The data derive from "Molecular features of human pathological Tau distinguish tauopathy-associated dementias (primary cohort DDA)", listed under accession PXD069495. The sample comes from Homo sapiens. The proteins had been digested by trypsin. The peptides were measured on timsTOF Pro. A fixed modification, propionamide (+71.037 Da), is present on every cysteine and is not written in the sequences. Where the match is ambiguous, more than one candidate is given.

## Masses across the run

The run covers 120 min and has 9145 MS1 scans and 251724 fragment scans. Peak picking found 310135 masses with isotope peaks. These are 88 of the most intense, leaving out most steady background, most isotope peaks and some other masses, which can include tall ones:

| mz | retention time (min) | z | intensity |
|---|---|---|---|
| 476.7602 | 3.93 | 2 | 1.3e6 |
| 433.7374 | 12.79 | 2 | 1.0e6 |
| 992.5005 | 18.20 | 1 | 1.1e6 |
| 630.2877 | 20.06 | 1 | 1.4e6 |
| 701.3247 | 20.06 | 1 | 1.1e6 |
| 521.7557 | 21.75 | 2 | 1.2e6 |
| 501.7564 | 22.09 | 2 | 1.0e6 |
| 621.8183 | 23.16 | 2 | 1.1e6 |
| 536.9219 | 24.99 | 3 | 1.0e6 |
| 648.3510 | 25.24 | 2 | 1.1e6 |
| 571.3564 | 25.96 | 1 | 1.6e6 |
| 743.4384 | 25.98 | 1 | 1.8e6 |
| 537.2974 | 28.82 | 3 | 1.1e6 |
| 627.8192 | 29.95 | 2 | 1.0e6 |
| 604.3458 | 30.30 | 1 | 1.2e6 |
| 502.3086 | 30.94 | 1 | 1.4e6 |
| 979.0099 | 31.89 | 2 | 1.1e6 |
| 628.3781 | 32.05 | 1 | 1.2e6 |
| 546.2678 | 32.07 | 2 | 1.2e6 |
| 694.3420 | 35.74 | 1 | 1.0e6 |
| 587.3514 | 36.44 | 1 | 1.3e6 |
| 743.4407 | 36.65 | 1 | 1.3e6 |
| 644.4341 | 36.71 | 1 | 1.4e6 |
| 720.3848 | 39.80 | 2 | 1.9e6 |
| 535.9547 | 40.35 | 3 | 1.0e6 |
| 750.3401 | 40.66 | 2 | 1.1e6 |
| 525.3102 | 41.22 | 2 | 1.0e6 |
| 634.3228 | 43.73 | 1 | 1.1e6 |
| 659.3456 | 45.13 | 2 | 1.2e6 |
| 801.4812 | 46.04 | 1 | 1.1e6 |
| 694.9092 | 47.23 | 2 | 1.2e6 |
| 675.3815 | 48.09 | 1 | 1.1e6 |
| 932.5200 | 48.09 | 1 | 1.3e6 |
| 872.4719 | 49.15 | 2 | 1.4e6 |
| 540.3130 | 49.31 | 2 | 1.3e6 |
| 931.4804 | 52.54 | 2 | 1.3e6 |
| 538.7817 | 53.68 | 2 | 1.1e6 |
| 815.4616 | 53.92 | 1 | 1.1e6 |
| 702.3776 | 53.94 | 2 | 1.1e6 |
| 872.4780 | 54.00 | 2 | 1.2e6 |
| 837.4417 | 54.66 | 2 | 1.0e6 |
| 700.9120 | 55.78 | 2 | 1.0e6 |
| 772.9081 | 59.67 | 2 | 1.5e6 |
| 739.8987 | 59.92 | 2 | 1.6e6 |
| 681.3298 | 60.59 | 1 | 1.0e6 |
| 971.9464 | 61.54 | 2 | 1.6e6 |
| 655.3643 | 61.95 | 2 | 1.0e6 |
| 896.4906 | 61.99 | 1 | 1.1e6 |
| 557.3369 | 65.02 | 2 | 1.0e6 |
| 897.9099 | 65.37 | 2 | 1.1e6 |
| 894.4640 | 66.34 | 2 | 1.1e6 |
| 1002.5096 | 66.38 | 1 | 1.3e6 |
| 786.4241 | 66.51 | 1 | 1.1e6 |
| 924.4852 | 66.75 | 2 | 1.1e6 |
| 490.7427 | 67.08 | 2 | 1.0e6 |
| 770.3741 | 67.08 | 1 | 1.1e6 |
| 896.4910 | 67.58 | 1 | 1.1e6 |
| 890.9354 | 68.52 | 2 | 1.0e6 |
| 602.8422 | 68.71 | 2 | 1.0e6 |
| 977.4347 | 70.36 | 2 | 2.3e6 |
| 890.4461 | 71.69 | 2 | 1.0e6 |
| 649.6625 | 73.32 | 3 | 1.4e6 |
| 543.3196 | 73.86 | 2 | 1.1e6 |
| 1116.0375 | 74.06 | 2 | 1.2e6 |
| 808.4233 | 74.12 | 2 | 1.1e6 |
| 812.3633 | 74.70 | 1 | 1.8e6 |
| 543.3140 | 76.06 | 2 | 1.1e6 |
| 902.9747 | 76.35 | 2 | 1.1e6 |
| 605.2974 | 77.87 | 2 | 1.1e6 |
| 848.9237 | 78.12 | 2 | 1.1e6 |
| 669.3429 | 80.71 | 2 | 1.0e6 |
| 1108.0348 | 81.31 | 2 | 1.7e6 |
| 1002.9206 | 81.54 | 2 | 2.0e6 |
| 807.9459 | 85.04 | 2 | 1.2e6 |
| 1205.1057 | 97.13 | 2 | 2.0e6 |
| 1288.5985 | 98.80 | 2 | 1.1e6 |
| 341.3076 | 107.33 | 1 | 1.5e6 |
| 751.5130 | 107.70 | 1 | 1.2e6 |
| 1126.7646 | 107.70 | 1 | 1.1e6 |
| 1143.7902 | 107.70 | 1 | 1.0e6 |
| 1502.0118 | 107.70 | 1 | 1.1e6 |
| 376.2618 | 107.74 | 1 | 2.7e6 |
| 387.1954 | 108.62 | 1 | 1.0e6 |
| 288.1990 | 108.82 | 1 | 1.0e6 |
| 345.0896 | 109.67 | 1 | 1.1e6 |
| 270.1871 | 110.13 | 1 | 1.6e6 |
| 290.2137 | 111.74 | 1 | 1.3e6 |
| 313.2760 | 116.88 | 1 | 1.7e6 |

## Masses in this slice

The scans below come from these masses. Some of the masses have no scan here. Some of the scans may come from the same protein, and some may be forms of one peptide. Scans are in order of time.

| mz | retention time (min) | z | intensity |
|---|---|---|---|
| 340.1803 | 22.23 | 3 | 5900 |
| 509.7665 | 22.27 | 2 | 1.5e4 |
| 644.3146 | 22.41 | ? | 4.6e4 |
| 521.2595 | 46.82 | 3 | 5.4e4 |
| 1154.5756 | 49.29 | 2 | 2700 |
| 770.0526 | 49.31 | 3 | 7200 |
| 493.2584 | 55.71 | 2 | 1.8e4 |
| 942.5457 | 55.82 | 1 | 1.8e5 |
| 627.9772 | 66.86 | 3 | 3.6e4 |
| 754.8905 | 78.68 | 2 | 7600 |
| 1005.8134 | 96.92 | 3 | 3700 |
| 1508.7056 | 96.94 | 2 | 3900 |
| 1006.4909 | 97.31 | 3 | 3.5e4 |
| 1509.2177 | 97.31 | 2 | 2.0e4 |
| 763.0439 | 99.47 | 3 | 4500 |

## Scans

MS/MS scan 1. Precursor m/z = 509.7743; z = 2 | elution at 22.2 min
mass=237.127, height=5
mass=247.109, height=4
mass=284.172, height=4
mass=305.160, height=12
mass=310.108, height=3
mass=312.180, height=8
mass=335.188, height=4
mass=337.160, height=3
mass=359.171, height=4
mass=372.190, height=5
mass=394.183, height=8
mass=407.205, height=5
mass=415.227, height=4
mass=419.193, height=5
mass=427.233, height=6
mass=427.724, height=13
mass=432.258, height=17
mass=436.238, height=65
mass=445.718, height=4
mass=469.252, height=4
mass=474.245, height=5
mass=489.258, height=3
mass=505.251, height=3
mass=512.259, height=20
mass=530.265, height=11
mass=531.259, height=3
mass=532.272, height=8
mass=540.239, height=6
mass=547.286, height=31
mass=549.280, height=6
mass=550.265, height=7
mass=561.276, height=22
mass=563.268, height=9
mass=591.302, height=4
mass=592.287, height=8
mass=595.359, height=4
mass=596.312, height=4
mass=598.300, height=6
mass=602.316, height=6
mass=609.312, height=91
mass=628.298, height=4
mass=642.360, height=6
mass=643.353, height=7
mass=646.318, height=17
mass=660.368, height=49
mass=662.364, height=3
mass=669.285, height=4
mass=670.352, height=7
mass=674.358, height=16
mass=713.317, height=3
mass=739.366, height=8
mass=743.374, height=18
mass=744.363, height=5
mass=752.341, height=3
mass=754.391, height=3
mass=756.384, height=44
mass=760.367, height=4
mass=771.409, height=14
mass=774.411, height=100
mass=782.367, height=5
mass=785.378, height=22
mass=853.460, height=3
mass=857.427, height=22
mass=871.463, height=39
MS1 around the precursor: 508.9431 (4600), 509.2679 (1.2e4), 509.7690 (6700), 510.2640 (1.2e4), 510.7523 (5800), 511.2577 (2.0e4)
Possible peptides:
1) FPNIDREK | high
What each peak is: 359.171 is b3, 372.190 is b6++, 415.227 is y3-NH3, 427.233 is y7-H2O++, 427.724 is y7-NH3++, 432.258 is y3, 436.238 is y7++, 530.265 is y4-NH3, 547.286 is y4, 596.312 is internal PNIDR, 642.360 is y5-H2O, 643.353 is y5-NH3, 660.368 is y5, 743.374 is b6, 774.411 is y6, 853.460 is y7-H2O, 871.463 is y7

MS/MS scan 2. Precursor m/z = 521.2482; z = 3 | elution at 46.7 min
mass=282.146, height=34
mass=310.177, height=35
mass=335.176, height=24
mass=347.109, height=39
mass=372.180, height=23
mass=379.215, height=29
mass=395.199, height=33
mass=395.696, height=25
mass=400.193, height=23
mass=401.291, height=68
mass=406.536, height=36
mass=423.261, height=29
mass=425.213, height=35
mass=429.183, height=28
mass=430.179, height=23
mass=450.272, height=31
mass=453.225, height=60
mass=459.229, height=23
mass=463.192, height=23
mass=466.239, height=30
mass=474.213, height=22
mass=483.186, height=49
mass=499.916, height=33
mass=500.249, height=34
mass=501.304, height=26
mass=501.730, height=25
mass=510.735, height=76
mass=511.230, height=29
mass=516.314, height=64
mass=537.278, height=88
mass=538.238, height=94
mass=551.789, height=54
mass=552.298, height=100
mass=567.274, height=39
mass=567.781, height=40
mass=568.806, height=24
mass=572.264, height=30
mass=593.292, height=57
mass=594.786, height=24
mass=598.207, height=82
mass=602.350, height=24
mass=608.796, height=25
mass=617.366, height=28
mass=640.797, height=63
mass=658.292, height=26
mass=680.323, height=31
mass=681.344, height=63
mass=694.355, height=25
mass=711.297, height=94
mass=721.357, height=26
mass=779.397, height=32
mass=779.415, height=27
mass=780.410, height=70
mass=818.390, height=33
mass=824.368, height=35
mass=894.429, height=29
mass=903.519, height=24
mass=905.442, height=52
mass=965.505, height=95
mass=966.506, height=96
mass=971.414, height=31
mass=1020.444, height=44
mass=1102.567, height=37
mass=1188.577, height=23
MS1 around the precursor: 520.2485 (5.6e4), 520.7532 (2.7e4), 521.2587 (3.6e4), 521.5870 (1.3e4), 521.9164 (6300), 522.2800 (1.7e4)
Possible peptides:
1) [Glu->pyro-Glu]-EGLM[Oxidation]LDSHEELYK | medium
What each peak is: 282.146 is b3, 310.177 is y2, 372.180 is internal EEL, 423.261 is y3, 429.183 is b4, 453.225 is y7++, 483.186 is internal SHEE, 499.916 is prec-CH4SO+++, 500.249 is prec-CH4SO+++ M+1, 501.730 is y8-H2O++, 510.735 is y8++, 552.298 is y4, 567.274 is y9++, 567.781 is y9++ M+1, 593.292 is b6-CH4SO, 608.796 is y10-CH4SO++, 640.797 is y10++, 680.323 is b7-CH4SO, 681.344 is y5, 818.390 is y6, 905.442 is y7, 1020.444 is y8

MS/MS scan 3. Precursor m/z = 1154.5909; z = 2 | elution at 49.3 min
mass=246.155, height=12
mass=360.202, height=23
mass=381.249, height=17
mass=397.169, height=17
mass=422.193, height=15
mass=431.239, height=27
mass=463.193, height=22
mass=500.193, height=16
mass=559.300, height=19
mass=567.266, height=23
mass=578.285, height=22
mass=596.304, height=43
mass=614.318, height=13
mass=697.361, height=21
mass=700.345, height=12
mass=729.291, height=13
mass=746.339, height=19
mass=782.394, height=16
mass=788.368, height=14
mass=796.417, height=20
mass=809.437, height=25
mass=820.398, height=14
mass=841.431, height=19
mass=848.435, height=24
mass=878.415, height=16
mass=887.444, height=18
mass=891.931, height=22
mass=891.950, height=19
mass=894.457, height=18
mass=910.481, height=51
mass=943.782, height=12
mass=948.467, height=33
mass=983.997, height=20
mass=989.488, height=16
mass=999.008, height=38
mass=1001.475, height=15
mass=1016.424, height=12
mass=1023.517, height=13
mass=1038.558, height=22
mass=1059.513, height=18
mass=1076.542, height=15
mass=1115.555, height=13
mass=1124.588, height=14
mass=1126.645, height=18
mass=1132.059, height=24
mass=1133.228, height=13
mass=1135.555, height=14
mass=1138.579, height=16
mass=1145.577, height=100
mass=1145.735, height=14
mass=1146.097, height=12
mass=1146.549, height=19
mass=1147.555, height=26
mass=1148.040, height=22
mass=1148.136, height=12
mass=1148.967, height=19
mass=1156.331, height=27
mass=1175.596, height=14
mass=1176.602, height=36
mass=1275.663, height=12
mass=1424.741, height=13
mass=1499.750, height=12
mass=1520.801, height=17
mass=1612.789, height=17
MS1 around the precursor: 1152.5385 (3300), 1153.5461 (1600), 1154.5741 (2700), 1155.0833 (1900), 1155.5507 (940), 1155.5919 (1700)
Possible peptides:
1) EAIVNSCVFVHQTLHQANAR | high
What each peak is: 246.155 is y2, 360.202 is y3, 431.239 is y4, 559.300 is y5, 596.304 is b6-H2O, 614.318 is b6, 788.368 is b7, 809.437 is y7, 887.444 is b8, 910.481 is y8, 948.467 is y16++, 989.488 is y17-NH3++, 1023.517 is b18-NH3++, 1038.558 is y9, 1115.555 is b10-H2O, 1145.577 is prec-H2O++, 1146.097 is prec-NH3++, 1175.596 is y10, 1499.750 is b13, 1520.801 is y13, 1612.789 is b14

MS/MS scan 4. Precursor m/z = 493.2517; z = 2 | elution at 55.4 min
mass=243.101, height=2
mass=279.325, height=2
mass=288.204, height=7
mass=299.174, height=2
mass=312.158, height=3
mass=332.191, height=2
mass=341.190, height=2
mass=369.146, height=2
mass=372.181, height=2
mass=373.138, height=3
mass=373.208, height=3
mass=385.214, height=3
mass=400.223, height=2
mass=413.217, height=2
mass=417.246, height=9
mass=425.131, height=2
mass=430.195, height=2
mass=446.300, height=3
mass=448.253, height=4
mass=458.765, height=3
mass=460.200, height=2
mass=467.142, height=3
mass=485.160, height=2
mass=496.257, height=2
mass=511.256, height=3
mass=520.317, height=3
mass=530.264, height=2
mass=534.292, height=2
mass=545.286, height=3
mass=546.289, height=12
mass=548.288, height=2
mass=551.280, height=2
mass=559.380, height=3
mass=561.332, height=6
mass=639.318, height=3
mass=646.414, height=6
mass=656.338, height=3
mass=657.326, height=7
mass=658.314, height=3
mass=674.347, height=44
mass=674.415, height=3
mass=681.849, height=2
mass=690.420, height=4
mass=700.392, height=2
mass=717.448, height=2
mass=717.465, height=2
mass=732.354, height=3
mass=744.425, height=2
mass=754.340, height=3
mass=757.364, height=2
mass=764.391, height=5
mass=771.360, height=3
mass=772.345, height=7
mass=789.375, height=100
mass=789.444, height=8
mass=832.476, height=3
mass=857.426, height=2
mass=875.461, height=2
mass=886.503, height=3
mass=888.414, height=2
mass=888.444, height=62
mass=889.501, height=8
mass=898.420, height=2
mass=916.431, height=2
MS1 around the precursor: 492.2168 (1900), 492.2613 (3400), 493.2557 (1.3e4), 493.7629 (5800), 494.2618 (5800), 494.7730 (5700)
Possible peptides:
1) PVDQEELR | high
What each peak is: 288.204 is y2, 312.158 is b3, 373.138 is internal DQE, 400.223 is y3-NH3, 417.246 is y3, 546.289 is y4, 656.338 is y5-H2O, 657.326 is y5-NH3, 674.347 is y5, 771.360 is y6-H2O, 772.345 is y6-NH3, 789.375 is y6, 888.444 is y7

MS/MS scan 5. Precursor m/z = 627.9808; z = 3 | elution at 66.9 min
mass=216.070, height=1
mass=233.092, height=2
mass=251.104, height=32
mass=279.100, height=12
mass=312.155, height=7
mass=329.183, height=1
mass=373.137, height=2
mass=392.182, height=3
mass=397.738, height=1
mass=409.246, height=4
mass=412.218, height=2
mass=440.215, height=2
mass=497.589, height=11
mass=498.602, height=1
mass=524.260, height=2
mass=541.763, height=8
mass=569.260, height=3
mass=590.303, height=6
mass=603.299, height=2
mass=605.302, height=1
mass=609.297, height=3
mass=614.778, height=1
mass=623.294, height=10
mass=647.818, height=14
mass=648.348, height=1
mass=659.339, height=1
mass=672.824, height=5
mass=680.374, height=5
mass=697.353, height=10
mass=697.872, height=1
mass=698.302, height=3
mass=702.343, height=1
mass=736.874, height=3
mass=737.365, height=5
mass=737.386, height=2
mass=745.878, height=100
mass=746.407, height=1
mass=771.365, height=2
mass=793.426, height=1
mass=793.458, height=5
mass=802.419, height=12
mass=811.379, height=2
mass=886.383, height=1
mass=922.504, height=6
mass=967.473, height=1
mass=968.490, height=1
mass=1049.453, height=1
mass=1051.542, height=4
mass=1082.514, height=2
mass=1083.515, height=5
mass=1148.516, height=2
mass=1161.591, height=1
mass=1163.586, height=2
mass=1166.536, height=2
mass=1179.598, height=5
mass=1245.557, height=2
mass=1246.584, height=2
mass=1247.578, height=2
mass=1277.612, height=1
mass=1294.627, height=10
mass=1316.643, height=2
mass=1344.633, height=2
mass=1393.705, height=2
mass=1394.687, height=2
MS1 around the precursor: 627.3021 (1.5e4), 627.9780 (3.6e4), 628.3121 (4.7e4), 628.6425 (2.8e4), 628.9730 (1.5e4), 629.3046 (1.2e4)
Possible peptides:
1) DYIPVDQEELRDYVK | high
What each peak is: 251.104 is a2, 279.100 is b2, 312.155 is internal PVD, 373.137 is internal DQE, 392.182 is b3, 409.246 is y3, 440.215 is internal PVDQ, 497.589 is y12+++, 569.260 is internal PVDQE, 590.303 is y9++, 647.818 is y10++, 680.374 is y5, 697.353 is y11++, 698.302 is internal PVDQEE, 736.874 is y12-H2O++, 737.365 is y12-NH3++, 745.878 is y12++, 793.426 is y13-H2O++, 793.458 is y6, 802.419 is y13++, 922.504 is y7, 1051.542 is y8, 1161.591 is y9-H2O, 1179.598 is y9, 1277.612 is y10-NH3, 1294.627 is y10, 1393.705 is y11

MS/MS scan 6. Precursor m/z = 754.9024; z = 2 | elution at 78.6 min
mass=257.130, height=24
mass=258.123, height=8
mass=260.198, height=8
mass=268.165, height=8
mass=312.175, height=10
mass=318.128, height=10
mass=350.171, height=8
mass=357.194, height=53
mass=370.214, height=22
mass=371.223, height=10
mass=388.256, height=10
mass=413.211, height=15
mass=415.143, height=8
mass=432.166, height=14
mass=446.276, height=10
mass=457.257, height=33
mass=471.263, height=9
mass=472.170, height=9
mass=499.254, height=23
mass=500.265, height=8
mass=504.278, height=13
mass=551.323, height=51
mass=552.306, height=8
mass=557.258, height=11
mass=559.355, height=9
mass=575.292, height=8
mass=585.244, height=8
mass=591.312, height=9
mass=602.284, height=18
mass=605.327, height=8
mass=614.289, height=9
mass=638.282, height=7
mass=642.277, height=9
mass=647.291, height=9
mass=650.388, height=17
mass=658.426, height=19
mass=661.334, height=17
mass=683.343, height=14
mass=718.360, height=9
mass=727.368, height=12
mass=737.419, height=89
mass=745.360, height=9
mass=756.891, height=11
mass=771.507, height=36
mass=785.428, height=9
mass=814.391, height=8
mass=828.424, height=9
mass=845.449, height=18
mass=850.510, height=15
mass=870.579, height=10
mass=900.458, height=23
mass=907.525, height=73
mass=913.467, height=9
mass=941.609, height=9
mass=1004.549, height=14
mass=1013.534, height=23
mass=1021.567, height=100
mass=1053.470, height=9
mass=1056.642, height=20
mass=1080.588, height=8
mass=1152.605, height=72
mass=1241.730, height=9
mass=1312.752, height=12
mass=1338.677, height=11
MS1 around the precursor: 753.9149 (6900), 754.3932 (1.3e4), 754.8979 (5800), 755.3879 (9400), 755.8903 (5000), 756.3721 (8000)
Possible peptides:
1) VAWMNGLSVYQIK | high
What each peak is: 258.123 is internal AW, 260.198 is y2, 318.128 is internal WM, 350.171 is internal SVY, 357.194 is b3, 371.223 is y3-NH3, 388.256 is y3, 551.323 is y4, 585.244 is b5-NH3, 602.284 is b5, 642.277 is b6-NH3, 650.388 is y5, 661.334 is y11-NH3++, 737.419 is y6, 850.510 is y7, 907.525 is y8, 1004.549 is y9-NH3, 1021.567 is y9, 1152.605 is y10, 1338.677 is y11

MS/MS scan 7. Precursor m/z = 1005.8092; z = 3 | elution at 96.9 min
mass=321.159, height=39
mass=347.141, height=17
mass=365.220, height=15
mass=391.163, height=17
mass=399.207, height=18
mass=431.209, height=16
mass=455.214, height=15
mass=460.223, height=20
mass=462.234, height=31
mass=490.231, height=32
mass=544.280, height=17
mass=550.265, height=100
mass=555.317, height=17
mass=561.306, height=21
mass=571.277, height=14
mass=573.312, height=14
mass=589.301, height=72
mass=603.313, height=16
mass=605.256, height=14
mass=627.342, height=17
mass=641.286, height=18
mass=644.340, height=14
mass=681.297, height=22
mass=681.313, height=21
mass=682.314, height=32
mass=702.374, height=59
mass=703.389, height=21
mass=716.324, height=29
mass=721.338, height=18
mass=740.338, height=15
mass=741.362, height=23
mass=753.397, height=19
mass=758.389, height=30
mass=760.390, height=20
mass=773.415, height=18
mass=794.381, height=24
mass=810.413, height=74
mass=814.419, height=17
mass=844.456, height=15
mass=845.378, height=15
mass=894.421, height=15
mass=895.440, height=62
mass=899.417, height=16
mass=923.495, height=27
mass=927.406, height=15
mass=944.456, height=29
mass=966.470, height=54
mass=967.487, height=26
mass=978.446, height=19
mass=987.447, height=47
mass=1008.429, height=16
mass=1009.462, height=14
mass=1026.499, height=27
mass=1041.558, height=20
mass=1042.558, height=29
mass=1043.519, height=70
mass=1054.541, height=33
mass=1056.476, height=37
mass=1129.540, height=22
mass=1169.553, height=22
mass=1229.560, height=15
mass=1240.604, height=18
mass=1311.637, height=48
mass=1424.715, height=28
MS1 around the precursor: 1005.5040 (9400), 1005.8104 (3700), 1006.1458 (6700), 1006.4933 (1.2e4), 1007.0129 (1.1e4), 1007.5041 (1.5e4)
Possible peptides: no reliable match

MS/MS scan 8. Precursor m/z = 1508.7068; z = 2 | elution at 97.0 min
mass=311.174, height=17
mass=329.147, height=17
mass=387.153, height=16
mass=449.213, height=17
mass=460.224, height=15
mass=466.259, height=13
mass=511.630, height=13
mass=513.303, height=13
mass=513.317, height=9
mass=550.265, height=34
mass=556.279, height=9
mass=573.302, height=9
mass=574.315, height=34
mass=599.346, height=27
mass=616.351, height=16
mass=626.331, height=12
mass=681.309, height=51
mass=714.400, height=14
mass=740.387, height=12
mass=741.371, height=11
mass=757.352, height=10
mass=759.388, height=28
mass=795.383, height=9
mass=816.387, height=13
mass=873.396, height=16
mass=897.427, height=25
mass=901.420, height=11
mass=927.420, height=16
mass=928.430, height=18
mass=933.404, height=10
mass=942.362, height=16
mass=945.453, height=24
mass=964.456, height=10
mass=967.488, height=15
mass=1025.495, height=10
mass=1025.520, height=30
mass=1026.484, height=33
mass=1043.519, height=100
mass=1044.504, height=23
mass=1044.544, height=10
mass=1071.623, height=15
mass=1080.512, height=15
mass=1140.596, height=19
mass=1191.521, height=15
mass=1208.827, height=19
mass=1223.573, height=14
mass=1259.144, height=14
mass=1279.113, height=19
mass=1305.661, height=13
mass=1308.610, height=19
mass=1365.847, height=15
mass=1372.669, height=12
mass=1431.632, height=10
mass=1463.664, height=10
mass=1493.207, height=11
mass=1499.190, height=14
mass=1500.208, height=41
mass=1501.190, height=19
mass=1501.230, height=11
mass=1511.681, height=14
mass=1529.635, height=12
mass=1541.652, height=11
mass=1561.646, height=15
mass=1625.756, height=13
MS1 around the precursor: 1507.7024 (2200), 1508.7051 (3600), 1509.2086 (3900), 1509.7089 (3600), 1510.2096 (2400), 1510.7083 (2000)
Possible peptides:
1) MNTLLANGEVPGLFEGDEYATLMTQCK | low
What each peak is: 449.213 is y3, 460.224 is b4, 550.265 is y4, 556.279 is b5-NH3, 573.302 is b5, 626.331 is b6-H2O, 681.309 is y5, 740.387 is b7-H2O, 741.371 is b7-NH3, 901.420 is y15-H2O++, 927.420 is b9-NH3, 928.430 is b9-NH3 M+1, 1025.520 is b10-H2O, 1026.484 is b10-NH3, 1043.519 is b10, 1279.113 is y23++, 1500.208 is prec-NH3++, 1541.652 is y13-H2O

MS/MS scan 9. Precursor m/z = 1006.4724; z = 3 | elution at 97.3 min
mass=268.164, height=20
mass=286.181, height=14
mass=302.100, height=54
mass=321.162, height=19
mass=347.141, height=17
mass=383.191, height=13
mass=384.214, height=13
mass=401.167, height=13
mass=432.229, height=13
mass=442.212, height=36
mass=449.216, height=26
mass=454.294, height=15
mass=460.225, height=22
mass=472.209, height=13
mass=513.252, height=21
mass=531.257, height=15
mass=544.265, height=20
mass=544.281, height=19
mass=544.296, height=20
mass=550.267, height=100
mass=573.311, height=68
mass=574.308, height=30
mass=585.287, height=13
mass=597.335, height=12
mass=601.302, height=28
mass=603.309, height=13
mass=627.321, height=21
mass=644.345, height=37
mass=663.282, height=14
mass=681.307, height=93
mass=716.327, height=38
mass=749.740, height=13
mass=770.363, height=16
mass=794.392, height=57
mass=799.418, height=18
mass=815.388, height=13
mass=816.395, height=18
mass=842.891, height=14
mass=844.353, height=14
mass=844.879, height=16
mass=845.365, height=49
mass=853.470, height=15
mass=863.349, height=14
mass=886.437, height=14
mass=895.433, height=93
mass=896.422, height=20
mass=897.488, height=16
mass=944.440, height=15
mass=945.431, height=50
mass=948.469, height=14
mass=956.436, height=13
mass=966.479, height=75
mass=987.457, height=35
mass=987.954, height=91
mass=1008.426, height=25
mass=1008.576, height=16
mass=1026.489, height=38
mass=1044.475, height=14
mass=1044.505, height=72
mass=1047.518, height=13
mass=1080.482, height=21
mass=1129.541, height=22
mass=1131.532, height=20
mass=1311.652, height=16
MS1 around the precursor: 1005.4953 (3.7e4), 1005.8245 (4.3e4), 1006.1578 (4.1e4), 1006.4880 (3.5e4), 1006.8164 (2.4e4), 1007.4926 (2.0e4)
Possible peptides:
1) MNTLLAN[Deamidated]GEVPGLFEGDEYATLMTQCK | fairly high
What each peak is: 268.164 is internal PGL, 302.100 is internal N[Deamidated]GE, 321.162 is y2, 347.141 is b3, 383.191 is internal GEVP, 401.167 is internal N[Deamidated]GEV, 432.229 is a4, 442.212 is b4-H2O, 449.216 is y3, 460.225 is b4, 544.281 is internal PGLFE, 550.267 is y4, 573.311 is b5, 601.302 is internal PGLFEG, 627.321 is b6-NH3, 644.345 is b6, 681.307 is y5, 794.392 is y6, 816.395 is b8, 844.879 is y14-H2O++, 845.365 is y14-NH3++, 895.433 is y7, 945.431 is b9, 948.469 is y8-H2O, 966.479 is y8, 987.457 is y17++, 1026.489 is b10-H2O, 1044.505 is b10, 1129.541 is y9, 1311.652 is b13

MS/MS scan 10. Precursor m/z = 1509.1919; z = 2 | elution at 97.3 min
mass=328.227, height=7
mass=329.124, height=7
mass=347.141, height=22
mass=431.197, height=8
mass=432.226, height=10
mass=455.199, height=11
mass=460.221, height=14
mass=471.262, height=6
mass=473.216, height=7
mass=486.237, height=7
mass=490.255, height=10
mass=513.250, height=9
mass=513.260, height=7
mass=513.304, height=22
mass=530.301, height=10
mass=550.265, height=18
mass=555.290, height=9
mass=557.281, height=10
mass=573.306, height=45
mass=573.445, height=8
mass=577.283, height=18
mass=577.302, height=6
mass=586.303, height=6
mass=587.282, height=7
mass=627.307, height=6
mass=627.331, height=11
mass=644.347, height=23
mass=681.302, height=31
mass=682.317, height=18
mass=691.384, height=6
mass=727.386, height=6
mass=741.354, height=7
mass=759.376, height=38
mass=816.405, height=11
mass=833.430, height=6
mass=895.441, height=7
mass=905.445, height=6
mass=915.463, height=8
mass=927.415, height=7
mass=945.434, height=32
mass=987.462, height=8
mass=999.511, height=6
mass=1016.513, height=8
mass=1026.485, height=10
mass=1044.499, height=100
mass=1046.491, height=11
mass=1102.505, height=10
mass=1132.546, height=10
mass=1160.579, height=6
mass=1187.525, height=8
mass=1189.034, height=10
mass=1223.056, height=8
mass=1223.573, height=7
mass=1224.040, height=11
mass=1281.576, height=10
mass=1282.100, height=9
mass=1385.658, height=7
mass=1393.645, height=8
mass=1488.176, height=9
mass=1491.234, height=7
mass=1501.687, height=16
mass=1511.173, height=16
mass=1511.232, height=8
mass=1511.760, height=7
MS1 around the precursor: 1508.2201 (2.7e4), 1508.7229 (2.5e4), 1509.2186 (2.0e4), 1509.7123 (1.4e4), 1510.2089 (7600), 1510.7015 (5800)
The same neutral mass as scan 9, in a different charge state and at about the same time. The peaks in common include scan 9's b6, b8, b9, b10, y4, y5, y7 and y17++.
Possible peptides:
1) MNTLLAN[Deamidated]GEVPGLFEGDEYATLMTQCK | fairly high
What each peak is: 329.124 is b3-H2O, 347.141 is b3, 432.226 is a4, 460.221 is b4, 550.265 is y4, 555.290 is b5-H2O, 573.306 is b5, 627.307 is b6-NH3, 644.347 is b6, 681.302 is y5, 741.354 is b7-H2O, 759.376 is b7, 816.405 is b8, 895.441 is y7, 927.415 is b9-H2O, 945.434 is b9, 987.462 is y17++, 1016.513 is a10, 1026.485 is b10-H2O, 1044.499 is b10, 1187.525 is y21++, 1223.056 is y22++

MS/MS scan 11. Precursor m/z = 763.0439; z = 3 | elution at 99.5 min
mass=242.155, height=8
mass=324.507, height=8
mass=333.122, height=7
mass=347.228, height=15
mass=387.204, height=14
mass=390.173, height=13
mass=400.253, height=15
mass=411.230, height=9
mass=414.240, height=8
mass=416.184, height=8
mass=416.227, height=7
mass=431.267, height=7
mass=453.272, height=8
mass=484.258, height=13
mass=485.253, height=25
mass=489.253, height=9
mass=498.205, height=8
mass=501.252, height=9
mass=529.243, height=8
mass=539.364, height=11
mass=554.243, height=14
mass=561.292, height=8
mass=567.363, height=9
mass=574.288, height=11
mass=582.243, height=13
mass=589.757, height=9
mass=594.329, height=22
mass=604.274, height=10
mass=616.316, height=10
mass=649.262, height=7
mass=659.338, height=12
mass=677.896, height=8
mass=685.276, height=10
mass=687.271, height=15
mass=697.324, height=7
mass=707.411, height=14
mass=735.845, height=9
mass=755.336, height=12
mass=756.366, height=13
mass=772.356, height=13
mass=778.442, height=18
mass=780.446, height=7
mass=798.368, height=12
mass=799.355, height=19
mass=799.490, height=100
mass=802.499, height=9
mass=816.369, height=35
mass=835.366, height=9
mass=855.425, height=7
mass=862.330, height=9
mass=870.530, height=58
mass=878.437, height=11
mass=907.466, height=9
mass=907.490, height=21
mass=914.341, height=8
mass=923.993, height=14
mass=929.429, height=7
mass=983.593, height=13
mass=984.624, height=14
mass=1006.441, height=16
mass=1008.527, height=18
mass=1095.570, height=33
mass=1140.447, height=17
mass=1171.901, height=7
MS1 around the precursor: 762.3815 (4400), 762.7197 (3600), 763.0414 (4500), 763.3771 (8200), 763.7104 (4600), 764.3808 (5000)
Possible peptides:
1) CVLNWFGDWSTEALYQVGK | high
What each peak is: 387.204 is b3, 414.240 is y4-NH3, 431.267 is y4, 501.252 is b4, 594.329 is y5, 707.411 is y6, 778.442 is y7, 907.490 is y8, 1006.441 is b8, 1008.527 is y9, 1095.570 is y10

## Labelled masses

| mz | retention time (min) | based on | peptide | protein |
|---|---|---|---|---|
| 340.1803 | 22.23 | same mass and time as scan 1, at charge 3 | FPNIDREK | DYNC1H1 |
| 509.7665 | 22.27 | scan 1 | FPNIDREK | DYNC1H1 |
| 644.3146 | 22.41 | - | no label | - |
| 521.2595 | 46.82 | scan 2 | [Glu->pyro-Glu]-EGLM[Oxidation]LDSHEELYK (uncertain) | DYNC1H1, if the peptide is right |
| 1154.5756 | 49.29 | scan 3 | EAIVNSCVFVHQTLHQANAR | DYNC1H1 |
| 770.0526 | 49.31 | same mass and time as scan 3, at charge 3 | EAIVNSCVFVHQTLHQANAR | DYNC1H1 |
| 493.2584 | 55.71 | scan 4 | PVDQEELR | DYNC1H1 |
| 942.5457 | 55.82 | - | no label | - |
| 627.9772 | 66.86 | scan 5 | DYIPVDQEELRDYVK | DYNC1H1 |
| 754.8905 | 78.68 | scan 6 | VAWMNGLSVYQIK | DYNC1H1 |
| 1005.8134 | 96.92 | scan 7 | no label | - |
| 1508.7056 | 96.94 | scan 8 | MNTLLANGEVPGLFEGDEYATLMTQCK (uncertain) | DYNC1H1, if the peptide is right |
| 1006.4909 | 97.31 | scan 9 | MNTLLAN[Deamidated]GEVPGLFEGDEYATLMTQCK | DYNC1H1 |
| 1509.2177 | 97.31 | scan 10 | MNTLLAN[Deamidated]GEVPGLFEGDEYATLMTQCK | DYNC1H1 |
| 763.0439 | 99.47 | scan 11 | CVLNWFGDWSTEALYQVGK | DYNC1H1 |

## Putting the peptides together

- Scans 1, 3, 4, 5, 6, 9, 10 and 11: 7 peptides of Cytoplasmic dynein 1 heavy chain 1 (DYNC1H1, Q14204). These scans cover residues 2858-2865, 2880-2894, 2950-2962, 3008-3034, 3089-3107 and 3141-3160 of its 4646 residues. Scans 2 and 8 may belong here too.